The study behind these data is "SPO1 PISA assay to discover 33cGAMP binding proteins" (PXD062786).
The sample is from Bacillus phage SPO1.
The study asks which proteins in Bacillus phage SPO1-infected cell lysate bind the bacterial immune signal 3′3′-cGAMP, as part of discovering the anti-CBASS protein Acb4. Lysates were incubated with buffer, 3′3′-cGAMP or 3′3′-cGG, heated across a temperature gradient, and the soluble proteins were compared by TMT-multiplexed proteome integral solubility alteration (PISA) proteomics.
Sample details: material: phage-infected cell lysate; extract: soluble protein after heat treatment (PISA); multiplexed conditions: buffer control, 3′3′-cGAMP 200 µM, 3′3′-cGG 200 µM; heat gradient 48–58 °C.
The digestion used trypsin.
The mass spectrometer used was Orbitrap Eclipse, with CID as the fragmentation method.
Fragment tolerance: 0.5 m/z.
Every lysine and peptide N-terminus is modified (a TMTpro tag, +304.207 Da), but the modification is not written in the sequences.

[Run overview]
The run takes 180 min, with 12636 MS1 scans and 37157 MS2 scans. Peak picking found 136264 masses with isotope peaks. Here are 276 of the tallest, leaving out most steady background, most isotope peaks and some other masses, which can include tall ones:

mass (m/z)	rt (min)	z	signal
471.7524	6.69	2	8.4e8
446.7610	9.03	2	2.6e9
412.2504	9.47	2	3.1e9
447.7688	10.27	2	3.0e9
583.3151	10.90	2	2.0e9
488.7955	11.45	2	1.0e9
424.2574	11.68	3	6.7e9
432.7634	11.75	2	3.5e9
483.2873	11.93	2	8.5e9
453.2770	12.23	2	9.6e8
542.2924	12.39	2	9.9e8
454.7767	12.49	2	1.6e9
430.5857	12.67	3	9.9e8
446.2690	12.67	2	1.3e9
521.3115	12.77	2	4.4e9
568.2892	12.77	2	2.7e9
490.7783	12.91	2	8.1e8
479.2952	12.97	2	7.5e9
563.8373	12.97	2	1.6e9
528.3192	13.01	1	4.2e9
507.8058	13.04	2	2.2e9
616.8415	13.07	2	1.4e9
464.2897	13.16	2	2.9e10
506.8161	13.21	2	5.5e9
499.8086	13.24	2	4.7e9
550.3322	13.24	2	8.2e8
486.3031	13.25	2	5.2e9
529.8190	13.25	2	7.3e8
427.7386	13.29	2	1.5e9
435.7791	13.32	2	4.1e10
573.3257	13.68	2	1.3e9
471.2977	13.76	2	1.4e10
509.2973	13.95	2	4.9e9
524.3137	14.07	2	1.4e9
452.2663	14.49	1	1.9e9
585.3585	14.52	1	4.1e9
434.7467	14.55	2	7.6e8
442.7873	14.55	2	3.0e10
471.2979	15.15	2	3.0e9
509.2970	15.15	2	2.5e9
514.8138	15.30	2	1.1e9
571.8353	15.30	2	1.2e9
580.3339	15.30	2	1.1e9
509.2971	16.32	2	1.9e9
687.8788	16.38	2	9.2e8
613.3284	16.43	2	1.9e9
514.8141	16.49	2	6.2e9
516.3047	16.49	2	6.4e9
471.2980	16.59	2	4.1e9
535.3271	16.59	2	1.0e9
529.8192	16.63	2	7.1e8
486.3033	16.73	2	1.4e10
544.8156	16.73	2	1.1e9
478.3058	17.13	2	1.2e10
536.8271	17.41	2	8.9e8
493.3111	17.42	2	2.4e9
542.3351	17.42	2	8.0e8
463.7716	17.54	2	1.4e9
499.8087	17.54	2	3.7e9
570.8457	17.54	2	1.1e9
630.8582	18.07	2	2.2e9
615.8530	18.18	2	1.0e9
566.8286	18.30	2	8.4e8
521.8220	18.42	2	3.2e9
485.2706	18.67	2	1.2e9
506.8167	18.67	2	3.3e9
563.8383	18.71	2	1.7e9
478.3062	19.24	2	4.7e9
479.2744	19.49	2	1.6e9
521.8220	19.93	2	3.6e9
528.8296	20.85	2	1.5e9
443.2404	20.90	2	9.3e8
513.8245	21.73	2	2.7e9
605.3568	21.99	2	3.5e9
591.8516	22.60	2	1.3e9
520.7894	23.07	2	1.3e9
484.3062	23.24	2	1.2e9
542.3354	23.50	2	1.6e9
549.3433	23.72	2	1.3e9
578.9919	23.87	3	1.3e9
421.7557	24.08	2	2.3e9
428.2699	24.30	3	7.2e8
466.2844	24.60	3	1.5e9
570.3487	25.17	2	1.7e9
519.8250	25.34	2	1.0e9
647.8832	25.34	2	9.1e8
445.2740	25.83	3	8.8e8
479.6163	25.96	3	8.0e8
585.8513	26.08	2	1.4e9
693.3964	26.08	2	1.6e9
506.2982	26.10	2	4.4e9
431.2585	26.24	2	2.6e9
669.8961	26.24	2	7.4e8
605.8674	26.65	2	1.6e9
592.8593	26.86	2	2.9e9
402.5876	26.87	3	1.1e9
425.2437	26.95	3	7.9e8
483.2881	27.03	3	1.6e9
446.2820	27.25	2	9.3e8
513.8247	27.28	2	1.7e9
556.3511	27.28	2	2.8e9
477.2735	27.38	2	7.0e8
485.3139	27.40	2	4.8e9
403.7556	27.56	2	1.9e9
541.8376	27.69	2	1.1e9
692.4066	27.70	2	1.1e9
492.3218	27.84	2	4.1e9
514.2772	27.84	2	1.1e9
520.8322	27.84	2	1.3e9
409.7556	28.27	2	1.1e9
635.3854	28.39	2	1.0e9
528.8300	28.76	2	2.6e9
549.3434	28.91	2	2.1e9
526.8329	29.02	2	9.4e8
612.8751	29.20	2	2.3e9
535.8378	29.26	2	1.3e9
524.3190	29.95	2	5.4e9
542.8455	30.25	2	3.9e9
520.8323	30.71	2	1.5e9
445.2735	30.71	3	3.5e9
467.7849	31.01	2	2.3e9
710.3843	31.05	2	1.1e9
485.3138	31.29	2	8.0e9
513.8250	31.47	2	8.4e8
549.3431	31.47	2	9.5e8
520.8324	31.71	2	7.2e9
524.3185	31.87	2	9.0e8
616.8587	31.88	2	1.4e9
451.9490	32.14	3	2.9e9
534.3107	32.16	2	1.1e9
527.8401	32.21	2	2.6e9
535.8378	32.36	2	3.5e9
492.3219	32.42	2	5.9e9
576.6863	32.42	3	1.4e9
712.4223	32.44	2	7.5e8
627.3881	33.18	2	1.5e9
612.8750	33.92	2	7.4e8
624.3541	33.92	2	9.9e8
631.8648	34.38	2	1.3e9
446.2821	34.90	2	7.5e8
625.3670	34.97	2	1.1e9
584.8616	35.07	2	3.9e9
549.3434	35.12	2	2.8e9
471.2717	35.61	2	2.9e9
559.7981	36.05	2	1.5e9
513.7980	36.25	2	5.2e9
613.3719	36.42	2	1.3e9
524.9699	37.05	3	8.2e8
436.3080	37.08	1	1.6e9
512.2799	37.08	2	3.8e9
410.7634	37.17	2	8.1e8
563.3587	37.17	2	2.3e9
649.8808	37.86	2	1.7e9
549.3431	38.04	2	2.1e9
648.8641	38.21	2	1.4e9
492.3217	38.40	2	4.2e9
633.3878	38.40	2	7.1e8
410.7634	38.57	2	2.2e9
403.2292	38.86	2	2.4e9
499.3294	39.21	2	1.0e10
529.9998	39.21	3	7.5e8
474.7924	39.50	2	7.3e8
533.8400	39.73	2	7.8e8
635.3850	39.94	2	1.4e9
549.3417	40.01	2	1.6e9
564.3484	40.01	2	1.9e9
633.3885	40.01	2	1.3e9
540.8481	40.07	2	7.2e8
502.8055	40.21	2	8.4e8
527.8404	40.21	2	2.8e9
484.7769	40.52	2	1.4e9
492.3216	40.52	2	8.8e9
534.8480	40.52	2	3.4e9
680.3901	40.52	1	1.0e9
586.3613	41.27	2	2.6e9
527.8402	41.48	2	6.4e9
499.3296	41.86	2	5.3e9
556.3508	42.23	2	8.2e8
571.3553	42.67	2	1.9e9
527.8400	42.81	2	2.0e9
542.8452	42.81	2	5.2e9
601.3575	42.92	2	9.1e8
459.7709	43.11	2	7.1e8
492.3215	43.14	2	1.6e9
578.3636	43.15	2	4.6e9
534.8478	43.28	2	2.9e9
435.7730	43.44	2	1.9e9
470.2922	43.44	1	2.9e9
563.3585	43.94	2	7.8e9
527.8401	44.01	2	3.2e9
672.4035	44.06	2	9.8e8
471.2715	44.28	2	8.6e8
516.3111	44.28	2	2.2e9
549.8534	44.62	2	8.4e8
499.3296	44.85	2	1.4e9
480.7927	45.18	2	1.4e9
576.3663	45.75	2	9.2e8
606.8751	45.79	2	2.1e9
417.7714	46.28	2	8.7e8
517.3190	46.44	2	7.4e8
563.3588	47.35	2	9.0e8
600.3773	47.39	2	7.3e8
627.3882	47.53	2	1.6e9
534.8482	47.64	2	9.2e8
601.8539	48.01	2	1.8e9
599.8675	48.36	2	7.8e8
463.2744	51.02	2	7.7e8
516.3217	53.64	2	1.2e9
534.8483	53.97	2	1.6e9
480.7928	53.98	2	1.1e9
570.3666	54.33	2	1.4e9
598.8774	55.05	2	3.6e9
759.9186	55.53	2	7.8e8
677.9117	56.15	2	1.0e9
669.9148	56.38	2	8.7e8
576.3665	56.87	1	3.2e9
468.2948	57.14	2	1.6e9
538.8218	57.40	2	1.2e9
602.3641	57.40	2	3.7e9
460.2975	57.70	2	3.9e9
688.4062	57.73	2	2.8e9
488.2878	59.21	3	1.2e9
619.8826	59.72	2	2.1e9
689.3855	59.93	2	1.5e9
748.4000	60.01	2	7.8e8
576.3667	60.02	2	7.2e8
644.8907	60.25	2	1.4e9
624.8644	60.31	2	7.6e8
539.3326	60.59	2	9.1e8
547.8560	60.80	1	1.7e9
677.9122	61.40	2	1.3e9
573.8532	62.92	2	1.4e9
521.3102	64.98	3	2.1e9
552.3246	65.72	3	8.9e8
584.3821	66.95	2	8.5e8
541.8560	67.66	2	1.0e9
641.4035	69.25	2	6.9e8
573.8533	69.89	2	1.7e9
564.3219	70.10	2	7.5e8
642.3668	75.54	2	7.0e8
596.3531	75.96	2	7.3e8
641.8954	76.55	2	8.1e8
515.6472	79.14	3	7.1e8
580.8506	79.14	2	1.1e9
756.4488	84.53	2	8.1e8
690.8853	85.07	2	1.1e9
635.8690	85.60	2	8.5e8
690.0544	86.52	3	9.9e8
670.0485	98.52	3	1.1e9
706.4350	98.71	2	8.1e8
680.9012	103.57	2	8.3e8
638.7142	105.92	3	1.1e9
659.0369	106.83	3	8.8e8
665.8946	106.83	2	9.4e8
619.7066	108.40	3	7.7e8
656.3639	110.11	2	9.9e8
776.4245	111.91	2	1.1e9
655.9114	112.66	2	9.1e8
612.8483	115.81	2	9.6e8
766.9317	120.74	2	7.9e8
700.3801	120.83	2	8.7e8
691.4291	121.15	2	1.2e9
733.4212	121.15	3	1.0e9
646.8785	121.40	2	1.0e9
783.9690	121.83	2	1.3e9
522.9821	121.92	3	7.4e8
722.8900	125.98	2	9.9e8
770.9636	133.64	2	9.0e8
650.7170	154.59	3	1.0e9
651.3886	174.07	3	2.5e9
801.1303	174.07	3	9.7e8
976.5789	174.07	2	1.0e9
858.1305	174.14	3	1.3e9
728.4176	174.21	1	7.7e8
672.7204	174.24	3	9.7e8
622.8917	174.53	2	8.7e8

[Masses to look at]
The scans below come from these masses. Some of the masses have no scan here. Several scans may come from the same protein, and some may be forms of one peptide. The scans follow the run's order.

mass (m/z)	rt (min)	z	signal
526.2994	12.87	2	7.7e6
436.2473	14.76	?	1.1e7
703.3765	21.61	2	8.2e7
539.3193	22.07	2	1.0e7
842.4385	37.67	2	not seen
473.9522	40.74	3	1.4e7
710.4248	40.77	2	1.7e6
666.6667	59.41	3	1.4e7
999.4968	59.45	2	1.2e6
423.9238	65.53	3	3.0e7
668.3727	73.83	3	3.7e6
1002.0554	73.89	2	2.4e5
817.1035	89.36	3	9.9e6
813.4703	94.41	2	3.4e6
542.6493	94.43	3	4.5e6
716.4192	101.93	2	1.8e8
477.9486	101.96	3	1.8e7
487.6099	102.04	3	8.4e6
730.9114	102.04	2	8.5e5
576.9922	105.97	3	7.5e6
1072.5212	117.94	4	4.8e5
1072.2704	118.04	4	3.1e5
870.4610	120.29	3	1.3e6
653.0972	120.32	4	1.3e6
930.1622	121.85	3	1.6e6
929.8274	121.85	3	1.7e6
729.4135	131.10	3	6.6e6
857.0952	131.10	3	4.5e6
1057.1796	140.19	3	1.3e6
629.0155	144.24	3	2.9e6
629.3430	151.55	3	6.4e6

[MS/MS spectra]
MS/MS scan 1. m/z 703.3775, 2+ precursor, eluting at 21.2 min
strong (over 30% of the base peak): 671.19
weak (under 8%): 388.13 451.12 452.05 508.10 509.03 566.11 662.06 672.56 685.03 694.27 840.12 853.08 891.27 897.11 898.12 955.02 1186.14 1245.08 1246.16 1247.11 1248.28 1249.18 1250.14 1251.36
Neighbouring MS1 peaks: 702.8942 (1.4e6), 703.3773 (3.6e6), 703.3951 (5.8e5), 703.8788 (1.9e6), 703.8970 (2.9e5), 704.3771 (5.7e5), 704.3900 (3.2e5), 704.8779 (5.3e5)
Candidate peptides:
1. M(ox)TGTEDK (prob. 80%)
2. another sequence or form (prob. 20%)
Peaks accounted for: 451.12 -> y1, 566.11 -> y2, 694.27 -> p-H2O++

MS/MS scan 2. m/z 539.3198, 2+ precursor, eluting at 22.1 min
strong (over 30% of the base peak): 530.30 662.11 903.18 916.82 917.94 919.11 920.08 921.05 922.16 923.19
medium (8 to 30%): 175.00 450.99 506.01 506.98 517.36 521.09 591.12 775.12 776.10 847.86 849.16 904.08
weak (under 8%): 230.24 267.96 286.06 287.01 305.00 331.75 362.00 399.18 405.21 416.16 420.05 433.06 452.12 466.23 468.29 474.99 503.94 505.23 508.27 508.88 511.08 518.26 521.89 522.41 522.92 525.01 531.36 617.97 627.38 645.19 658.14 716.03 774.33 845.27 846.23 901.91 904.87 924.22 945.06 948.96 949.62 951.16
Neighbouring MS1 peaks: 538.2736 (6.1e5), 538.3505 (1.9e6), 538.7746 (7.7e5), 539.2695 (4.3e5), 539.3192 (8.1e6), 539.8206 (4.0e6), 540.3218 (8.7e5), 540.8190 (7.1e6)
Candidate peptides:
1. GATGALQR (prob. 70%)
2. another sequence or form (prob. 30%)
Source protein: Gp11.2 (11.2, B6V2P8), if the peptide is right
Peaks accounted for: 175.00 -> y1, 362.00 -> b1, 416.16 -> y3, 433.06 -> b2, 506.01 -> a3, 530.30 -> p-H2O++, 591.12 -> b4, 645.19 -> y6, 662.11 -> b5, 775.12 -> b6, 776.10 -> b6 M+1, 903.18 -> b7, 904.08 -> b7 M+1

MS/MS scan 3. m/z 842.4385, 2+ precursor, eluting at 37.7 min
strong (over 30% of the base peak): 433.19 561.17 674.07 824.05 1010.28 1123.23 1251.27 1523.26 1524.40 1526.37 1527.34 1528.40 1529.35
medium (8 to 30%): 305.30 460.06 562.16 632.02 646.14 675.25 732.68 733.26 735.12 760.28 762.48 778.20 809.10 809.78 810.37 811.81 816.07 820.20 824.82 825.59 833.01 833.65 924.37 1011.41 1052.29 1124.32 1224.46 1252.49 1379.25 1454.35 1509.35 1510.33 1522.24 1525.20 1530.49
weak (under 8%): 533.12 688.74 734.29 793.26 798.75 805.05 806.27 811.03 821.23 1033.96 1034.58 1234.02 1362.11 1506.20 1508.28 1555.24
Candidate peptides:
1. QQLYSQATGNNR (prob. 99%)
Source protein: Gp11.2 (11.2, B6V2P8)
Peaks accounted for: 433.19 -> b1, 460.06 -> y4, 533.12 -> a2, 561.17 -> y5 or b2, 632.02 -> y6, 646.14 -> a3, 674.07 -> b3, 675.25 -> b3 M+1, 760.28 -> y7, 820.20 -> b4-NH3, 821.23 -> b4-NH3 M+1, 833.01 -> p-H2O++, 924.37 -> b5, 1010.28 -> y9, 1011.41 -> y9 M+1, 1034.58 -> b6-H2O, 1052.29 -> b6, 1123.23 -> y10, 1124.32 -> y10 M+1, 1224.46 -> b8, 1251.27 -> y11, 1509.35 -> b11

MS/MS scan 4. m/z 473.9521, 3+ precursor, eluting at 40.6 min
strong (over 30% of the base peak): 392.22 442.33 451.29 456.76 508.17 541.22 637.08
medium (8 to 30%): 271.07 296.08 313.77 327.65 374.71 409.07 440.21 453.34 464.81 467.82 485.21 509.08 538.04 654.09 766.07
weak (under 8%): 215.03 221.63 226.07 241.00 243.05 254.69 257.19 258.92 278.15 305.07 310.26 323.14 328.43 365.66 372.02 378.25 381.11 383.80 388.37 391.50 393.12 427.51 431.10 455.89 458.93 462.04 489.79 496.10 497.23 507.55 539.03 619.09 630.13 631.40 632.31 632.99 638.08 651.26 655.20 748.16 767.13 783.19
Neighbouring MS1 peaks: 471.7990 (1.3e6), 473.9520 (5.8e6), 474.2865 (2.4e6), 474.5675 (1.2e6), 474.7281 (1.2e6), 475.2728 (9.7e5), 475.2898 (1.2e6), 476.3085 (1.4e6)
Candidate peptides:
1. HVLEEGK (prob. 99%)
Peaks accounted for: 271.07 -> b2++, 327.65 -> b3++, 374.71 -> y4-H2O++, 392.22 -> b4++, 440.21 -> y5++, 442.33 -> b1, 451.29 -> y1, 456.76 -> b5++, 467.82 -> p-H2O+++, 485.21 -> b6++, 489.79 -> y6++, 508.17 -> y2, 509.08 -> y2 M+1, 541.22 -> b2, 637.08 -> y3, 638.08 -> y3 M+1, 654.09 -> b3, 655.20 -> b3 M+1, 766.07 -> y4, 767.13 -> y4 M+1, 783.19 -> b4

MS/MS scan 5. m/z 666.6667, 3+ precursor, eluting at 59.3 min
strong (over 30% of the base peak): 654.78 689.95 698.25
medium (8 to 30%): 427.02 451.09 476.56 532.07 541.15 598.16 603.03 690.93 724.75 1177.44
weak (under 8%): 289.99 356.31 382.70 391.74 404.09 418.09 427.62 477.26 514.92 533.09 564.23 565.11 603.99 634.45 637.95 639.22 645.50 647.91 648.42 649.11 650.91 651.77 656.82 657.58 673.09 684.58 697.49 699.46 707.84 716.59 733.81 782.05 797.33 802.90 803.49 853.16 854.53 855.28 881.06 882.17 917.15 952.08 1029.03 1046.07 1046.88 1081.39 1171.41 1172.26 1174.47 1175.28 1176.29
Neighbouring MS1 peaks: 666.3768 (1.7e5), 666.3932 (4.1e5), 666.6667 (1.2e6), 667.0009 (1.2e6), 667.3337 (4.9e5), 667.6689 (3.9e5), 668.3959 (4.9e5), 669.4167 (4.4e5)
Candidate peptides:
1. SAM(ox)TAAVENLSAQNDR (prob. 99%)
Source protein: Gp11.2 (11.2, B6V2P8)
Peaks accounted for: 289.99 -> y2, 404.09 -> y3, 427.02 -> b6++, 476.56 -> b7++, 532.07 -> y4, 533.09 -> y4 M+1, 541.15 -> b8++, 598.16 -> b9++, 603.03 -> y5, 603.99 -> y5 M+1, 654.78 -> b10++, 673.09 -> y6-NH3, 689.95 -> y6, 690.93 -> y6 M+1, 698.25 -> b11++, 724.75 -> b12-H2O++, 782.05 -> b5, 853.16 -> b6, 917.15 -> y8, 1081.39 -> b8, 1177.44 -> b9-H2O

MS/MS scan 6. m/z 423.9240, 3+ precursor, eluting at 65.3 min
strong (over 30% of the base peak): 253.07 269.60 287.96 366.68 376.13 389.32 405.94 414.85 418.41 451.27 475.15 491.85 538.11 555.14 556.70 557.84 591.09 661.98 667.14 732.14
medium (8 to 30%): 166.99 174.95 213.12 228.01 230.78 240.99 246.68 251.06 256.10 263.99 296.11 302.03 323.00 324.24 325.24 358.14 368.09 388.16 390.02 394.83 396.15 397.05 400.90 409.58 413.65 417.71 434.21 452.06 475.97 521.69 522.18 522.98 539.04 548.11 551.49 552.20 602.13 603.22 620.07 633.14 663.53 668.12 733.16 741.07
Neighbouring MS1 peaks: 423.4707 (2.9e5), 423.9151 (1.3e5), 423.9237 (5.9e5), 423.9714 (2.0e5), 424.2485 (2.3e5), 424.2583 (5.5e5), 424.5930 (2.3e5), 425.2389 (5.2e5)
Candidate peptides:
1. AVQELHLR (prob. 99%)
Source protein: Gp1.6 (1.6, B6V2Y6)
Peaks accounted for: 174.95 -> y1, 269.60 -> y4++, 287.96 -> y2, 366.68 -> b4++, 376.13 -> b1, 475.15 -> b2, 475.97 -> b2 M+1, 491.85 -> b6++, 538.11 -> y4, 539.04 -> y4 M+1, 548.11 -> b7++, 603.22 -> b3, 667.14 -> y5, 668.12 -> y5 M+1, 732.14 -> b4, 733.16 -> b4 M+1

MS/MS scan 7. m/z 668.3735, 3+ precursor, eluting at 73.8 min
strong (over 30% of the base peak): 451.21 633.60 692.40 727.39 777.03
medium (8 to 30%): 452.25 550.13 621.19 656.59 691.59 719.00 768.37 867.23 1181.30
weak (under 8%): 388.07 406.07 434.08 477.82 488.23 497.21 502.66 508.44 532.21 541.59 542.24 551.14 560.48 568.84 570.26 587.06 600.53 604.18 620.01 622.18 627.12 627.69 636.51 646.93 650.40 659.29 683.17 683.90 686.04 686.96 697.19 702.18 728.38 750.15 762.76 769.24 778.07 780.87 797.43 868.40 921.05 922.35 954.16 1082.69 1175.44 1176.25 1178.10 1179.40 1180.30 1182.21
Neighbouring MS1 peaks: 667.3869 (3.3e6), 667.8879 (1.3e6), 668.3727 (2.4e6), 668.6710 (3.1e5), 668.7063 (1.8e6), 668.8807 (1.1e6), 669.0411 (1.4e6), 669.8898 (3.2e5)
Candidate peptides:
1. TYQAVSGAGNEAVK (prob. 99%)
Peaks accounted for: 406.07 -> b1, 451.21 -> y1, 452.25 -> y1 M+1, 541.59 -> b8++, 550.13 -> y2, 570.26 -> b9++, 621.19 -> y3, 622.18 -> y3 M+1, 627.12 -> b10++, 691.59 -> b11++, 697.19 -> b3, 727.39 -> b12++, 768.37 -> b4, 769.24 -> b4 M+1, 777.03 -> b13++, 867.23 -> b5, 868.40 -> b5 M+1

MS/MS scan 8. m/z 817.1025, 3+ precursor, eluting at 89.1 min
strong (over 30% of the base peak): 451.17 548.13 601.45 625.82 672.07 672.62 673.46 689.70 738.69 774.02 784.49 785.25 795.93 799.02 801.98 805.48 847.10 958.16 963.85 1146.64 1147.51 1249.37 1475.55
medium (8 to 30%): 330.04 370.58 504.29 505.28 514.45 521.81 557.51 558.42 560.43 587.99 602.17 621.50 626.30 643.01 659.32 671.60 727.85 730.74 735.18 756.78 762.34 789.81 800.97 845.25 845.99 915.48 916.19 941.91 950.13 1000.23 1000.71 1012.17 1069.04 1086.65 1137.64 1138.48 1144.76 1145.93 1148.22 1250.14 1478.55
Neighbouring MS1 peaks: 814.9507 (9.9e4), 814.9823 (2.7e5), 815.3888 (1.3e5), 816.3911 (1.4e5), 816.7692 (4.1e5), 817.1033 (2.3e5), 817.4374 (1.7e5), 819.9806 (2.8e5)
Candidate peptides:
1. LNSLDSQGENLQADHAK via the M+1 peak (prob. 98%)
Source protein: Gp11.2 (11.2, B6V2P8)
Peaks accounted for: 330.04 -> y3++, 451.17 -> y1, 560.43 -> b8++, 602.17 -> b3-NH3, 659.32 -> y3, 672.62 -> b10-H2O++, 738.69 -> b11++, 774.02 -> y4, 801.98 -> b12++, 845.25 -> y5, 847.10 -> b5, 915.48 -> y14++, 916.19 -> b6-H2O, 963.85 -> b15++, 1475.55 -> b11

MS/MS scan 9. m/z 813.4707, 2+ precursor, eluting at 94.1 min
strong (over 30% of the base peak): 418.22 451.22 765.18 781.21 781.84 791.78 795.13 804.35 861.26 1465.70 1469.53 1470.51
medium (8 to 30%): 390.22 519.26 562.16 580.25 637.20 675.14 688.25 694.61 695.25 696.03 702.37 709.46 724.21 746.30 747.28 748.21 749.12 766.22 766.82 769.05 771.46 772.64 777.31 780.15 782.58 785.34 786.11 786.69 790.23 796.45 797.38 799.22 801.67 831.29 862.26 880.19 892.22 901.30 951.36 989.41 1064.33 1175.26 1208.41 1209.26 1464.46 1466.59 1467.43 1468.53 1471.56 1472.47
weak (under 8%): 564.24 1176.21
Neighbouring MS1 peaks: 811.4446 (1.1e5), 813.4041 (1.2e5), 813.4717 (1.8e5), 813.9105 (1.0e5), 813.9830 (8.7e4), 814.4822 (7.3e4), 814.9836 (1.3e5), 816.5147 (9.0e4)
Candidate peptides:
1. LGSLADQGEK (prob. 99%)
Source protein: Gp11.2 (11.2, B6V2P8)
Peaks accounted for: 390.22 -> a1, 418.22 -> b1, 451.22 -> y1, 562.16 -> b3, 580.25 -> y2, 637.20 -> y3, 675.14 -> b4, 746.30 -> b5, 747.28 -> b5 M+1, 748.21 -> y4-NH3, 749.12 -> y4-NH3 M+1, 765.18 -> y4, 766.22 -> y4 M+1, 804.35 -> p-H2O++, 861.26 -> b6, 862.26 -> b6 M+1, 880.19 -> y5, 951.36 -> y6, 989.41 -> b7, 1064.33 -> y7, 1175.26 -> b9, 1176.21 -> b9 M+1, 1208.41 -> y9, 1209.26 -> y9 M+1

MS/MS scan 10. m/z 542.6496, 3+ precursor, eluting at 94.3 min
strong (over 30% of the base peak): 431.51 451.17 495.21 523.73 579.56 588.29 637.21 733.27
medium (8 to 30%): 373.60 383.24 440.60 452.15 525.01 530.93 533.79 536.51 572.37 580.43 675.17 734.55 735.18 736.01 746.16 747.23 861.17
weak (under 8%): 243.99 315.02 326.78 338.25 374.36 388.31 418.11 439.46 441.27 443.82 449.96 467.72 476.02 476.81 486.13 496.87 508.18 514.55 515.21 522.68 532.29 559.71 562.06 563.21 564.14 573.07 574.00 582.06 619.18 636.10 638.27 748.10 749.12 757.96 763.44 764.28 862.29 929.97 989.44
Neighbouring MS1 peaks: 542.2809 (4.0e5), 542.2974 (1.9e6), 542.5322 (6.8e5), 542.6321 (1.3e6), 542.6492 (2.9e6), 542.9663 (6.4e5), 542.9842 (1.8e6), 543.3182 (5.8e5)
Same neutral mass as scan 9, in a different charge state and at about the same time. Shared peaks include that scan's b1, b4, b5, b6, b7, y1 and y3.
Candidate peptides:
1. LGSLADQGEK (prob. 99%)
Source protein: Gp11.2 (11.2, B6V2P8)
Peaks accounted for: 373.60 -> b5++, 383.24 -> y4++, 418.11 -> b1, 431.51 -> b6++, 440.60 -> y5++, 451.17 -> y1, 452.15 -> y1 M+1, 476.02 -> y6++, 495.21 -> b7++, 523.73 -> b8++, 536.51 -> p-H2O+++, 588.29 -> b9++, 619.18 -> y3-H2O, 637.21 -> y3, 638.27 -> y3 M+1, 675.17 -> b4, 746.16 -> b5, 747.23 -> b5 M+1, 861.17 -> b6, 989.44 -> b7

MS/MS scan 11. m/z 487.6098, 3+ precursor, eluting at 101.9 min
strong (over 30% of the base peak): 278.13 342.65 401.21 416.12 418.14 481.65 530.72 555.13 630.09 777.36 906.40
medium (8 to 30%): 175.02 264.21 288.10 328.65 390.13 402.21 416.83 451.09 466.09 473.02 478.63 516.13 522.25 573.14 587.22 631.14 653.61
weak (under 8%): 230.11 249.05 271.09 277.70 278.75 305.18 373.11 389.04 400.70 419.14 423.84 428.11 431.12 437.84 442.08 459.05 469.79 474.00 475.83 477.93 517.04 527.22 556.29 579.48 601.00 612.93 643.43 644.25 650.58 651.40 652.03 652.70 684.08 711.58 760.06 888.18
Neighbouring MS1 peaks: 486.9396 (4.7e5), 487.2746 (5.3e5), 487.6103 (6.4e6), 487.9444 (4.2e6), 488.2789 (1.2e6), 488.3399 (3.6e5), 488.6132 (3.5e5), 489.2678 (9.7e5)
Candidate peptides:
1. IHEFNDIIR (prob. 99%)
Peaks accounted for: 175.02 -> y1, 271.09 -> y2-NH3, 278.13 -> b2++, 288.10 -> y2, 342.65 -> b3++, 389.04 -> y6++, 390.13 -> a1, 401.21 -> y3, 416.12 -> b4++, 418.14 -> b1, 419.14 -> b1 M+1, 473.02 -> b5++, 481.65 -> p-H2O+++, 516.13 -> y4, 517.04 -> y4 M+1, 527.22 -> a2, 530.72 -> b6++, 555.13 -> b2, 556.29 -> b2 M+1, 587.22 -> b7++, 777.36 -> y6, 906.40 -> y7

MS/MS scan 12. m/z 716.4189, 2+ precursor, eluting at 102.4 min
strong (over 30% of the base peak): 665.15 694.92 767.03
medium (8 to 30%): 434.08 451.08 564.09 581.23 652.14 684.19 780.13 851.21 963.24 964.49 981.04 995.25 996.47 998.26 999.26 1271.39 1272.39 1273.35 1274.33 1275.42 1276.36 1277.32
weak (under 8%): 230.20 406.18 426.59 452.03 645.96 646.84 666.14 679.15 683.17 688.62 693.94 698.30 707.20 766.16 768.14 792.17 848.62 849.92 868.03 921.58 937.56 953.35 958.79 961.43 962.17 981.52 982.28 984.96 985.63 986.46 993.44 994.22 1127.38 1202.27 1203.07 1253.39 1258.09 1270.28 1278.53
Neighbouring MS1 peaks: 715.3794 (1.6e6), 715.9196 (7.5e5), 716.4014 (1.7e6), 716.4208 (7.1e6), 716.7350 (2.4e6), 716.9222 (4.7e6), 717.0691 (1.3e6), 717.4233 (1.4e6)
Candidate peptides:
1. EFADTLK (prob. 99%)
Peaks accounted for: 434.08 -> b1 or y1-NH3, 451.08 -> y1, 452.03 -> y1 M+1, 564.09 -> y2, 581.23 -> b2, 652.14 -> b3, 665.15 -> y3, 666.14 -> y3 M+1, 707.20 -> p-H2O++, 767.03 -> b4, 768.14 -> b4 M+1, 780.13 -> y4, 851.21 -> y5, 868.03 -> b5, 963.24 -> b6-H2O, 998.26 -> y6, 999.26 -> y6 M+1

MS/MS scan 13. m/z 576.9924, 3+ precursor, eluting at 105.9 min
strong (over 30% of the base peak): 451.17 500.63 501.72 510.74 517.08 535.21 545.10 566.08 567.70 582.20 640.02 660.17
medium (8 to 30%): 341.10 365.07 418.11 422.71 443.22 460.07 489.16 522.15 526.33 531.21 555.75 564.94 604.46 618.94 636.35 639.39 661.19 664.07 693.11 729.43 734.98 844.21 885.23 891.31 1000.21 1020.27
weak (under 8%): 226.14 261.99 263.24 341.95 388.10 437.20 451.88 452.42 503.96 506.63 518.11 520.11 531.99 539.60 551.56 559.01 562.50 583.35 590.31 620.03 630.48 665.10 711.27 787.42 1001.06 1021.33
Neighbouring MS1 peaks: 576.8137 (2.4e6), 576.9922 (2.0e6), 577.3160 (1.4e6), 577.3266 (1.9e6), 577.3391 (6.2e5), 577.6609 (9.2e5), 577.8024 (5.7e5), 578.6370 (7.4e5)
Candidate peptides:
1. IIEPQDYDK (prob. 99%)
Peaks accounted for: 226.14 -> y1++, 365.07 -> y3++, 418.11 -> b1, 422.71 -> y4++, 443.22 -> b5++, 451.17 -> y1, 500.63 -> b6++, 526.33 -> y6-H2O++, 531.21 -> b2, 535.21 -> y6++, 566.08 -> y2, 582.20 -> b7++, 640.02 -> b8++, 660.17 -> b3, 661.19 -> b3 M+1, 711.27 -> y3-H2O, 729.43 -> y3, 844.21 -> y4, 885.23 -> b5, 1000.21 -> b6, 1001.06 -> b6 M+1

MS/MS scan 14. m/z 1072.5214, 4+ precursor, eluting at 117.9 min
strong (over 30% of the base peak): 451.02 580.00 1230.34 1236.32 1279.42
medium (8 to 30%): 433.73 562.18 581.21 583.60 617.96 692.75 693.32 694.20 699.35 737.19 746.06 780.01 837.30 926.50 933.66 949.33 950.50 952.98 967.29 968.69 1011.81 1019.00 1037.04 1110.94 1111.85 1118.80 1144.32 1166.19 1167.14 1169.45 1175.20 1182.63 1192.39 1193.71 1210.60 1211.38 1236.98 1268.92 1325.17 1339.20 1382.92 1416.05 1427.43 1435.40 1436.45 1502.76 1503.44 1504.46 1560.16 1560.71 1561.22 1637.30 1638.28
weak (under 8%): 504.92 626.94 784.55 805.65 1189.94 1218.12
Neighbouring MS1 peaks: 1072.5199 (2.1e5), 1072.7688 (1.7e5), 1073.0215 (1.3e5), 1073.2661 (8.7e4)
Candidate peptides:
1. EAIQSM(ox)GESYGYNTAEVAQAQQSQLDGGSQGSIEK via the M+1 peak (prob. 98%)
Source protein: Gp11.2 (11.2, B6V2P8)
Peaks accounted for: 451.02 -> y1, 504.92 -> b2, 580.00 -> y2, 583.60 -> y9++ or b8++, 617.96 -> b3, 626.94 -> b9++, 693.32 -> y3, 746.06 -> b4, 780.01 -> y4, 805.65 -> y13++, 837.30 -> y5, 968.69 -> y16++, 1037.04 -> b7, 1166.19 -> b8 or y9, 1175.20 -> b19++, 1182.63 -> y20++, 1218.12 -> y21++, 1236.32 -> b9-NH3, 1268.92 -> y22++, 1339.20 -> b22++, 1435.40 -> y25++, 1502.76 -> b25++, 1560.71 -> y27++ or b26++

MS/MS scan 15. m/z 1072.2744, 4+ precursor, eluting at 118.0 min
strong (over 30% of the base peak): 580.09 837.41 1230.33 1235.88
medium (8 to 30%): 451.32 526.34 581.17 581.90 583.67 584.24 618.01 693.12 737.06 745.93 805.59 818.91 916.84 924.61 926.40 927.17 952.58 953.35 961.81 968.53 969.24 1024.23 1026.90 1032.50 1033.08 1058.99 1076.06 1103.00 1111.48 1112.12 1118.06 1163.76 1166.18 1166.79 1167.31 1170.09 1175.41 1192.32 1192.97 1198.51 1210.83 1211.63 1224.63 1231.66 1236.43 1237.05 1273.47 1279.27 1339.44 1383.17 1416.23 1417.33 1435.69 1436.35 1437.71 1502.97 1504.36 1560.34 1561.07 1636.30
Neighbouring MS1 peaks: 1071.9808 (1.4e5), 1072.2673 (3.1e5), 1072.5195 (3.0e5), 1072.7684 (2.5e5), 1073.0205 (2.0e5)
Candidate peptides:
1. EAIQSM(ox)GESYGYNTAEVAQAQQSQLDGGSQGSIEK (prob. 90%)
Source protein: Gp11.2 (11.2, B6V2P8)
Peaks accounted for: 580.09 -> y2, 581.17 -> y2 M+1, 583.67 -> y9++ or b8++, 618.01 -> b3, 693.12 -> y3, 837.41 -> y5, 1033.08 -> y17++, 1076.06 -> b17++, 1111.48 -> b18++, 1118.06 -> y19++, 1166.18 -> b8 or y9, 1175.41 -> b19++, 1210.83 -> b20++, 1416.23 -> b10, 1435.69 -> y25++, 1502.97 -> b25++, 1560.34 -> b26++ or y27++, 1636.30 -> b12

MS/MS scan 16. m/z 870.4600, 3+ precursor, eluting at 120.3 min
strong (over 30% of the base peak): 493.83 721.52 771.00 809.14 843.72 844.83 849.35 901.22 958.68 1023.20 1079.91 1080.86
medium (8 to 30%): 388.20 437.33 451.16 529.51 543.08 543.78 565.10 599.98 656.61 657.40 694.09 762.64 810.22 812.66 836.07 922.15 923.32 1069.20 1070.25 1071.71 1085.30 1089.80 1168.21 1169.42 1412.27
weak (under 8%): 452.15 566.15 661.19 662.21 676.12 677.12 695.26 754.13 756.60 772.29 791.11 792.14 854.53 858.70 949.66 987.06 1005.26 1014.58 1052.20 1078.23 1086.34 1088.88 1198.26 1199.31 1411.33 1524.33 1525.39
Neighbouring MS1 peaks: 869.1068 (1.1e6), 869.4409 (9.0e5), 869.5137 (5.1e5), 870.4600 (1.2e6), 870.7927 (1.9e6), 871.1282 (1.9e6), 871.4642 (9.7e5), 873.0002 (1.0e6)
Candidate peptides:
1. ATGSHDLVLNEVM(ox)LDENK (prob. 99%)
Peaks accounted for: 437.33 -> b6++, 451.16 -> y1, 452.15 -> y1 M+1, 493.83 -> b7++, 543.08 -> b8++, 565.10 -> y2, 566.15 -> y2 M+1, 599.98 -> b9++, 656.61 -> b10++, 676.12 -> y3-H2O, 694.09 -> y3, 695.26 -> y3 M+1, 721.52 -> b11++, 762.64 -> y10++, 771.00 -> b12++, 791.11 -> y4-H2O, 792.14 -> y4-NH3, 809.14 -> y4, 810.22 -> y4 M+1, 812.66 -> y11++, 844.83 -> b13++, 901.22 -> b14++, 922.15 -> y5, 923.32 -> y5 M+1, 958.68 -> b15++, 1023.20 -> b16++, 1052.20 -> y6-NH3, 1069.20 -> y6, 1079.91 -> b17++, 1085.30 -> b8, 1086.34 -> b8 M+1, 1168.21 -> y7, 1198.26 -> b9, 1199.31 -> b9 M+1, 1411.33 -> y9

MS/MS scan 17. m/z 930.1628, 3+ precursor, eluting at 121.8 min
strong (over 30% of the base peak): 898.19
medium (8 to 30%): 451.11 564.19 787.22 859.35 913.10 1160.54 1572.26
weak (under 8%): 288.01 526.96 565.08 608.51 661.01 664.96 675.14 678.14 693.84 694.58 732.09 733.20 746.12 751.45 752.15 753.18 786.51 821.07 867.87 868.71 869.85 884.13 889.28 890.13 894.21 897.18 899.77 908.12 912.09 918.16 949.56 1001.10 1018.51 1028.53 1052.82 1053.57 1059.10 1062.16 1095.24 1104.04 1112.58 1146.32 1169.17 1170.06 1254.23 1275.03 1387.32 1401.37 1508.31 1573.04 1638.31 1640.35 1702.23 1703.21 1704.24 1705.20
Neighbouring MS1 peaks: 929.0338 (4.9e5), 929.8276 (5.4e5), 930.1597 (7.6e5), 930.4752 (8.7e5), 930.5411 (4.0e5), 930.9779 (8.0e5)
Candidate peptides:
1. DQLASAQQQLNAYQGDSTLK via the M+1 peak (prob. 90%)
Source protein: Gp11.2 (11.2, B6V2P8)
Peaks accounted for: 451.11 -> y1, 564.19 -> y2, 565.08 -> y2 M+1, 787.22 -> b12++, 859.35 -> b13-H2O++, 949.56 -> y14++, 1062.16 -> b17++, 1112.58 -> b18++, 1146.32 -> b8, 1160.54 -> b19-H2O++ or b19-NH3++, 1169.17 -> b19++

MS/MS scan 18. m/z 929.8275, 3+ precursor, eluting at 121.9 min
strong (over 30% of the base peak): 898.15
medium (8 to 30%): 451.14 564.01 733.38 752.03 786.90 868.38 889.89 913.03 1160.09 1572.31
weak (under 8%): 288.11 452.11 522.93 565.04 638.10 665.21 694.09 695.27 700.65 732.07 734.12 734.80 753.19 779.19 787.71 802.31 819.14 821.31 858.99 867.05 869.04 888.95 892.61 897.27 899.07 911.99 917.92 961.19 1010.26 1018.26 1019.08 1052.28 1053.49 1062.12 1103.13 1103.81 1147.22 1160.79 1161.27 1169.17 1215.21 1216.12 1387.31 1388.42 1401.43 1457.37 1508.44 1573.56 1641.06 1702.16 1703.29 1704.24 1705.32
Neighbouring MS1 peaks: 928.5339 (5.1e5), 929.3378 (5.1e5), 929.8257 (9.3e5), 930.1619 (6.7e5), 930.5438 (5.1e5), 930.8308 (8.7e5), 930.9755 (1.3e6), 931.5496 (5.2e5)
Candidate peptides:
1. DQLASAQQQLNAYQGDSTLK (prob. 90%)
Source protein: Gp11.2 (11.2, B6V2P8)
Peaks accounted for: 451.14 -> y1, 452.11 -> y1 M+1, 564.01 -> y2, 565.04 -> y2 M+1, 665.21 -> y3, 694.09 -> b10++, 700.65 -> y10++, 732.07 -> b4, 734.12 -> y4-H2O, 752.03 -> y4, 753.19 -> y4 M+1, 786.90 -> b12++, 819.14 -> b5, 821.31 -> y12++, 868.38 -> b13++, 1052.28 -> y7, 1160.09 -> b19-H2O++, 1215.21 -> y8, 1387.31 -> b10

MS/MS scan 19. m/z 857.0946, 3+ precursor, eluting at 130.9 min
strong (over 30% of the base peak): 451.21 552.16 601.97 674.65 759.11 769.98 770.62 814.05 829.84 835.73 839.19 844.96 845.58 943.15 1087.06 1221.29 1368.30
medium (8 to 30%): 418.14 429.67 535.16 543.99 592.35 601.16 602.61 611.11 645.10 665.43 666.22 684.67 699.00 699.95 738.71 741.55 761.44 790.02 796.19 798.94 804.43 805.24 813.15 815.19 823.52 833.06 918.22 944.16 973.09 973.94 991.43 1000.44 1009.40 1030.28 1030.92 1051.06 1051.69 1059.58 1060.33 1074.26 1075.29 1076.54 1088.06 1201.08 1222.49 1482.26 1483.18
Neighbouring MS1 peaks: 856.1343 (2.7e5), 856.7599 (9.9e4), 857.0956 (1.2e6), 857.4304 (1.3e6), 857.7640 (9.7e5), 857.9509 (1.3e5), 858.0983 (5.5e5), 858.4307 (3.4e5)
Candidate peptides:
1. ILNNVDTM(ox)FNGSEDM(ox)TK (prob. 99%)
Source protein: Gp11.2 (11.2, B6V2P8)
Peaks accounted for: 418.14 -> b1, 451.21 -> y1, 543.99 -> y7++, 552.16 -> y2, 601.16 -> y8++, 601.97 -> b8-H2O++, 611.11 -> b8++, 645.10 -> b3, 674.65 -> y9++, 684.67 -> b9++, 699.00 -> y3, 741.55 -> b10++, 759.11 -> b4, 769.98 -> b11++, 798.94 -> y11++, 814.05 -> y4, 815.19 -> y4 M+1, 943.15 -> y5, 944.16 -> y5 M+1, 973.09 -> b6, 973.94 -> b6 M+1, 1009.40 -> b15++, 1030.28 -> y6, 1059.58 -> b16++, 1074.26 -> b7, 1075.29 -> b7 M+1, 1076.54 -> y16++, 1087.06 -> y7, 1088.06 -> y7 M+1, 1201.08 -> y8, 1221.29 -> b8, 1368.30 -> b9, 1482.26 -> b10, 1483.18 -> b10 M+1

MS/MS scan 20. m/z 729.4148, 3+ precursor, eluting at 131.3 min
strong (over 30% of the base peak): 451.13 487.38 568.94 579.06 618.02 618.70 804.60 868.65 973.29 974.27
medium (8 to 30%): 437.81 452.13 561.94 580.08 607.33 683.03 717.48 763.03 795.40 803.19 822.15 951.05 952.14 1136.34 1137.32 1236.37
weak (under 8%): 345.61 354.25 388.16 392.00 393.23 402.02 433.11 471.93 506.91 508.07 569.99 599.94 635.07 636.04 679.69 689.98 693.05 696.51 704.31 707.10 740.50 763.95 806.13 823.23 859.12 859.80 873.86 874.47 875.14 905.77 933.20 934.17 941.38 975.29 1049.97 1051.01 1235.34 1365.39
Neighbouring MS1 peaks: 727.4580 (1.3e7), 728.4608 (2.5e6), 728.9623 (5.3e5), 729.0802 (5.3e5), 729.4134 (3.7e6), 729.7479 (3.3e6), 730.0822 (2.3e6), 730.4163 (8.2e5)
Candidate peptides:
1. QIGTVAVYVEDQQK (prob. 99%)
Peaks accounted for: 451.13 -> y1, 452.13 -> y1 M+1, 487.38 -> b7++, 568.94 -> b8++, 579.06 -> y2, 580.08 -> y2 M+1, 607.33 -> y7++, 618.70 -> b9++, 683.03 -> b10++ or y9-H2O++, 707.10 -> y3, 795.40 -> b12-H2O++, 803.19 -> b5, 804.60 -> b12++, 822.15 -> y4, 823.23 -> y4 M+1, 868.65 -> b13++, 933.20 -> y5-H2O, 934.17 -> y5-NH3, 951.05 -> y5, 973.29 -> b7, 1136.34 -> b8, 1137.32 -> b8 M+1, 1235.34 -> b9

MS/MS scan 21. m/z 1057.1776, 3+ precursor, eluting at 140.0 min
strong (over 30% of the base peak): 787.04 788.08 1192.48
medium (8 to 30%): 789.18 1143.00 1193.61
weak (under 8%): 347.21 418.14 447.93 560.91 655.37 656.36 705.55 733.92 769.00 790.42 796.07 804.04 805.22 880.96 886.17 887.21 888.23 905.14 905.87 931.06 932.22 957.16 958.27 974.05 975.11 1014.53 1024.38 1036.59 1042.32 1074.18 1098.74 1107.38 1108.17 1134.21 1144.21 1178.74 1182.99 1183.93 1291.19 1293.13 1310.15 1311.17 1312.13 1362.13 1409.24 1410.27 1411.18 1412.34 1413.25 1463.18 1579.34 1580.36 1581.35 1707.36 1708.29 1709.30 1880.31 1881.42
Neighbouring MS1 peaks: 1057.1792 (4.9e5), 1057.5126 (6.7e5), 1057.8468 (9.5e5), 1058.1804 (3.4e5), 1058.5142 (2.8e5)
Candidate peptides:
1. LSSQDM(ox)DNVVGLQTAM(ox)GEAVPELTGDR (prob. 99%)
Source protein: Gp11.2 (11.2, B6V2P8)
Peaks accounted for: 787.04 -> y7, 880.96 -> y17++, 886.17 -> y8, 887.21 -> y8 M+1, 931.06 -> b15-H2O++, 957.16 -> y9, 958.27 -> y9 M+1, 1182.99 -> b20-H2O++, 1192.48 -> b20++, 1310.15 -> b9, 1311.17 -> b9 M+1, 1409.24 -> b10, 1579.34 -> b12

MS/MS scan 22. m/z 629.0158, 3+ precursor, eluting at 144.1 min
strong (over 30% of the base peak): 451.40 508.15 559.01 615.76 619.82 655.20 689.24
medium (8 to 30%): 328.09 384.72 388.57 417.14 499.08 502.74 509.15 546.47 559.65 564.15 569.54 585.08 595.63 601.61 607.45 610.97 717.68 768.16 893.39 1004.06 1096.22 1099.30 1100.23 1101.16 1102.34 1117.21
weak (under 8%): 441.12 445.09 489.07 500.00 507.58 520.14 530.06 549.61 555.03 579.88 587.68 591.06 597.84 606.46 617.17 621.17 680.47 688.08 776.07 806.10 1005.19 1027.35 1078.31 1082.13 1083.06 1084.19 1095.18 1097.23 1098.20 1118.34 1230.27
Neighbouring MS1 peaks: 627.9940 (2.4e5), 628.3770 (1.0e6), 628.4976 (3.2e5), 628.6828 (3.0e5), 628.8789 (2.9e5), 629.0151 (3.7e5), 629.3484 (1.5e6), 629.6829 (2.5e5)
Candidate peptides:
1. NGDNALDLLM(ox)GK (prob. 99%)
Source protein: Gp11.2 (11.2, B6V2P8)
Peaks accounted for: 328.09 -> y3++, 384.72 -> y4++, 388.57 -> b5++, 441.12 -> y5++, 445.09 -> b6++, 451.40 -> y1, 499.08 -> y6++, 502.74 -> b7++, 508.15 -> y2, 509.15 -> y2 M+1, 559.01 -> b8++, 591.06 -> b3, 615.76 -> b9++, 655.20 -> y3, 688.08 -> b4-NH3, 689.24 -> b10++, 717.68 -> b11++, 768.16 -> y4, 776.07 -> b5

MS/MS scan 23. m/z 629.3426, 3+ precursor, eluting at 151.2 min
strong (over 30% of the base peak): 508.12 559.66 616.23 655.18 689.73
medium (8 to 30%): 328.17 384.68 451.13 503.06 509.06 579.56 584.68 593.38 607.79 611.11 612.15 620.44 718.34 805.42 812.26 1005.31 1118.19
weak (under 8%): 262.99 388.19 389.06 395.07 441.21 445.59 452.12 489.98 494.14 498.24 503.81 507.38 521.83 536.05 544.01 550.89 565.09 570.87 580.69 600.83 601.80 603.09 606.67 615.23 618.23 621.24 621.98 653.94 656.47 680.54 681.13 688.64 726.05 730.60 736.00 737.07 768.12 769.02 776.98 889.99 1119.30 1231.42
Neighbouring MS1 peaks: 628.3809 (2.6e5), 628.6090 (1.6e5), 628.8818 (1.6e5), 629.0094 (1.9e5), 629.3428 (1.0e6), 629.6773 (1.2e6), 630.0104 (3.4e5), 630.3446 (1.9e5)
Against scan 22, this peptide measures about 0.98 Da heavier. Shared peaks include scan 22's b9++, b10++, y1, y2, y3, y3++, y4++ and y5++.
Candidate peptides:
1. N(deam)GDNALDLLM(ox)GK (prob. 90%)
2. NGDN(deam)ALDLLM(ox)GK (prob. 10%)
The peaks do not settle the modification site.
Source protein: Gp11.2 (11.2, B6V2P8)
Fragments explained for the first candidate: 328.17 -> y3++, 384.68 -> y4++, 441.21 -> y5++, 445.59 -> b6++, 451.13 -> y1, 452.12 -> y1 M+1, 503.06 -> b7++, 508.12 -> y2, 509.06 -> y2 M+1, 559.66 -> b8++, 607.79 -> b9-NH3++ or b9-H2O++, 616.23 -> b9++, 655.18 -> y3, 689.73 -> b10++, 718.34 -> b11++, 1005.31 -> b7, 1231.42 -> b9

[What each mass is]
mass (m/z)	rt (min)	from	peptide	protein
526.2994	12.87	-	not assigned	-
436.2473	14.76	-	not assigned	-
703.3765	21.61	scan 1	M(ox)TGTEDK (uncertain)	-
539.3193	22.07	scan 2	GATGALQR (uncertain)	Gp11.2 (B6V2P8), if the peptide is right
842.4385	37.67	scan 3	QQLYSQATGNNR	Gp11.2 (B6V2P8)
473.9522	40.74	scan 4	HVLEEGK	-
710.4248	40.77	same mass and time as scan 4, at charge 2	HVLEEGK	-
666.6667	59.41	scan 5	SAM(ox)TAAVENLSAQNDR	Gp11.2 (B6V2P8)
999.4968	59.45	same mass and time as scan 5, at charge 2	SAM(ox)TAAVENLSAQNDR	Gp11.2 (B6V2P8)
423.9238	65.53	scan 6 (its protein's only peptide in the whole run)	AVQELHLR	Gp1.6 (B6V2Y6) (rests on one peptide)
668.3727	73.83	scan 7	TYQAVSGAGNEAVK	-
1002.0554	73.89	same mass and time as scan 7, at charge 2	TYQAVSGAGNEAVK	-
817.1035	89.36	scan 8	LNSLDSQGENLQADHAK via the M+1 peak	Gp11.2 (B6V2P8)
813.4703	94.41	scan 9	LGSLADQGEK	Gp11.2 (B6V2P8)
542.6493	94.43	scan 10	LGSLADQGEK	Gp11.2 (B6V2P8)
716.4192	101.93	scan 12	EFADTLK	-
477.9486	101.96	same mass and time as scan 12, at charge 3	EFADTLK	-
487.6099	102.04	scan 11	IHEFNDIIR	-
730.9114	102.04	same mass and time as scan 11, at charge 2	IHEFNDIIR	-
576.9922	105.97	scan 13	IIEPQDYDK	-
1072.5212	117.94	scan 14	EAIQSM(ox)GESYGYNTAEVAQAQQSQLDGGSQGSIEK via the M+1 peak	Gp11.2 (B6V2P8)
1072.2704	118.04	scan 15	EAIQSM(ox)GESYGYNTAEVAQAQQSQLDGGSQGSIEK	Gp11.2 (B6V2P8)
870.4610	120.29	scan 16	ATGSHDLVLNEVM(ox)LDENK	-
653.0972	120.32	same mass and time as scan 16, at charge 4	ATGSHDLVLNEVM(ox)LDENK	-
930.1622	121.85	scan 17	DQLASAQQQLNAYQGDSTLK via the M+1 peak	Gp11.2 (B6V2P8)
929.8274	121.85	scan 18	DQLASAQQQLNAYQGDSTLK	Gp11.2 (B6V2P8)
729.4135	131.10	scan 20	QIGTVAVYVEDQQK	-
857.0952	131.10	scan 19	ILNNVDTM(ox)FNGSEDM(ox)TK	Gp11.2 (B6V2P8)
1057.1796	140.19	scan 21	LSSQDM(ox)DNVVGLQTAM(ox)GEAVPELTGDR	Gp11.2 (B6V2P8)
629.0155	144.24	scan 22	NGDNALDLLM(ox)GK	Gp11.2 (B6V2P8)
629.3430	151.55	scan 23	N(deam)GDNALDLLM(ox)GK (site uncertain)	Gp11.2 (B6V2P8)

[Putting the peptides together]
- Scans 3, 5, 8, 9, 10, 14, 15, 17, 18, 19, 21, 22 and 23: 9 peptides of Gp11.2 (11.2, B6V2P8). These scans cover residues 33-42, 104-115, 130-149, 163-178, 259-293, 374-400, 414-425, 455-471 and 531-547 of its 890 residues. Scan 2 may belong here too.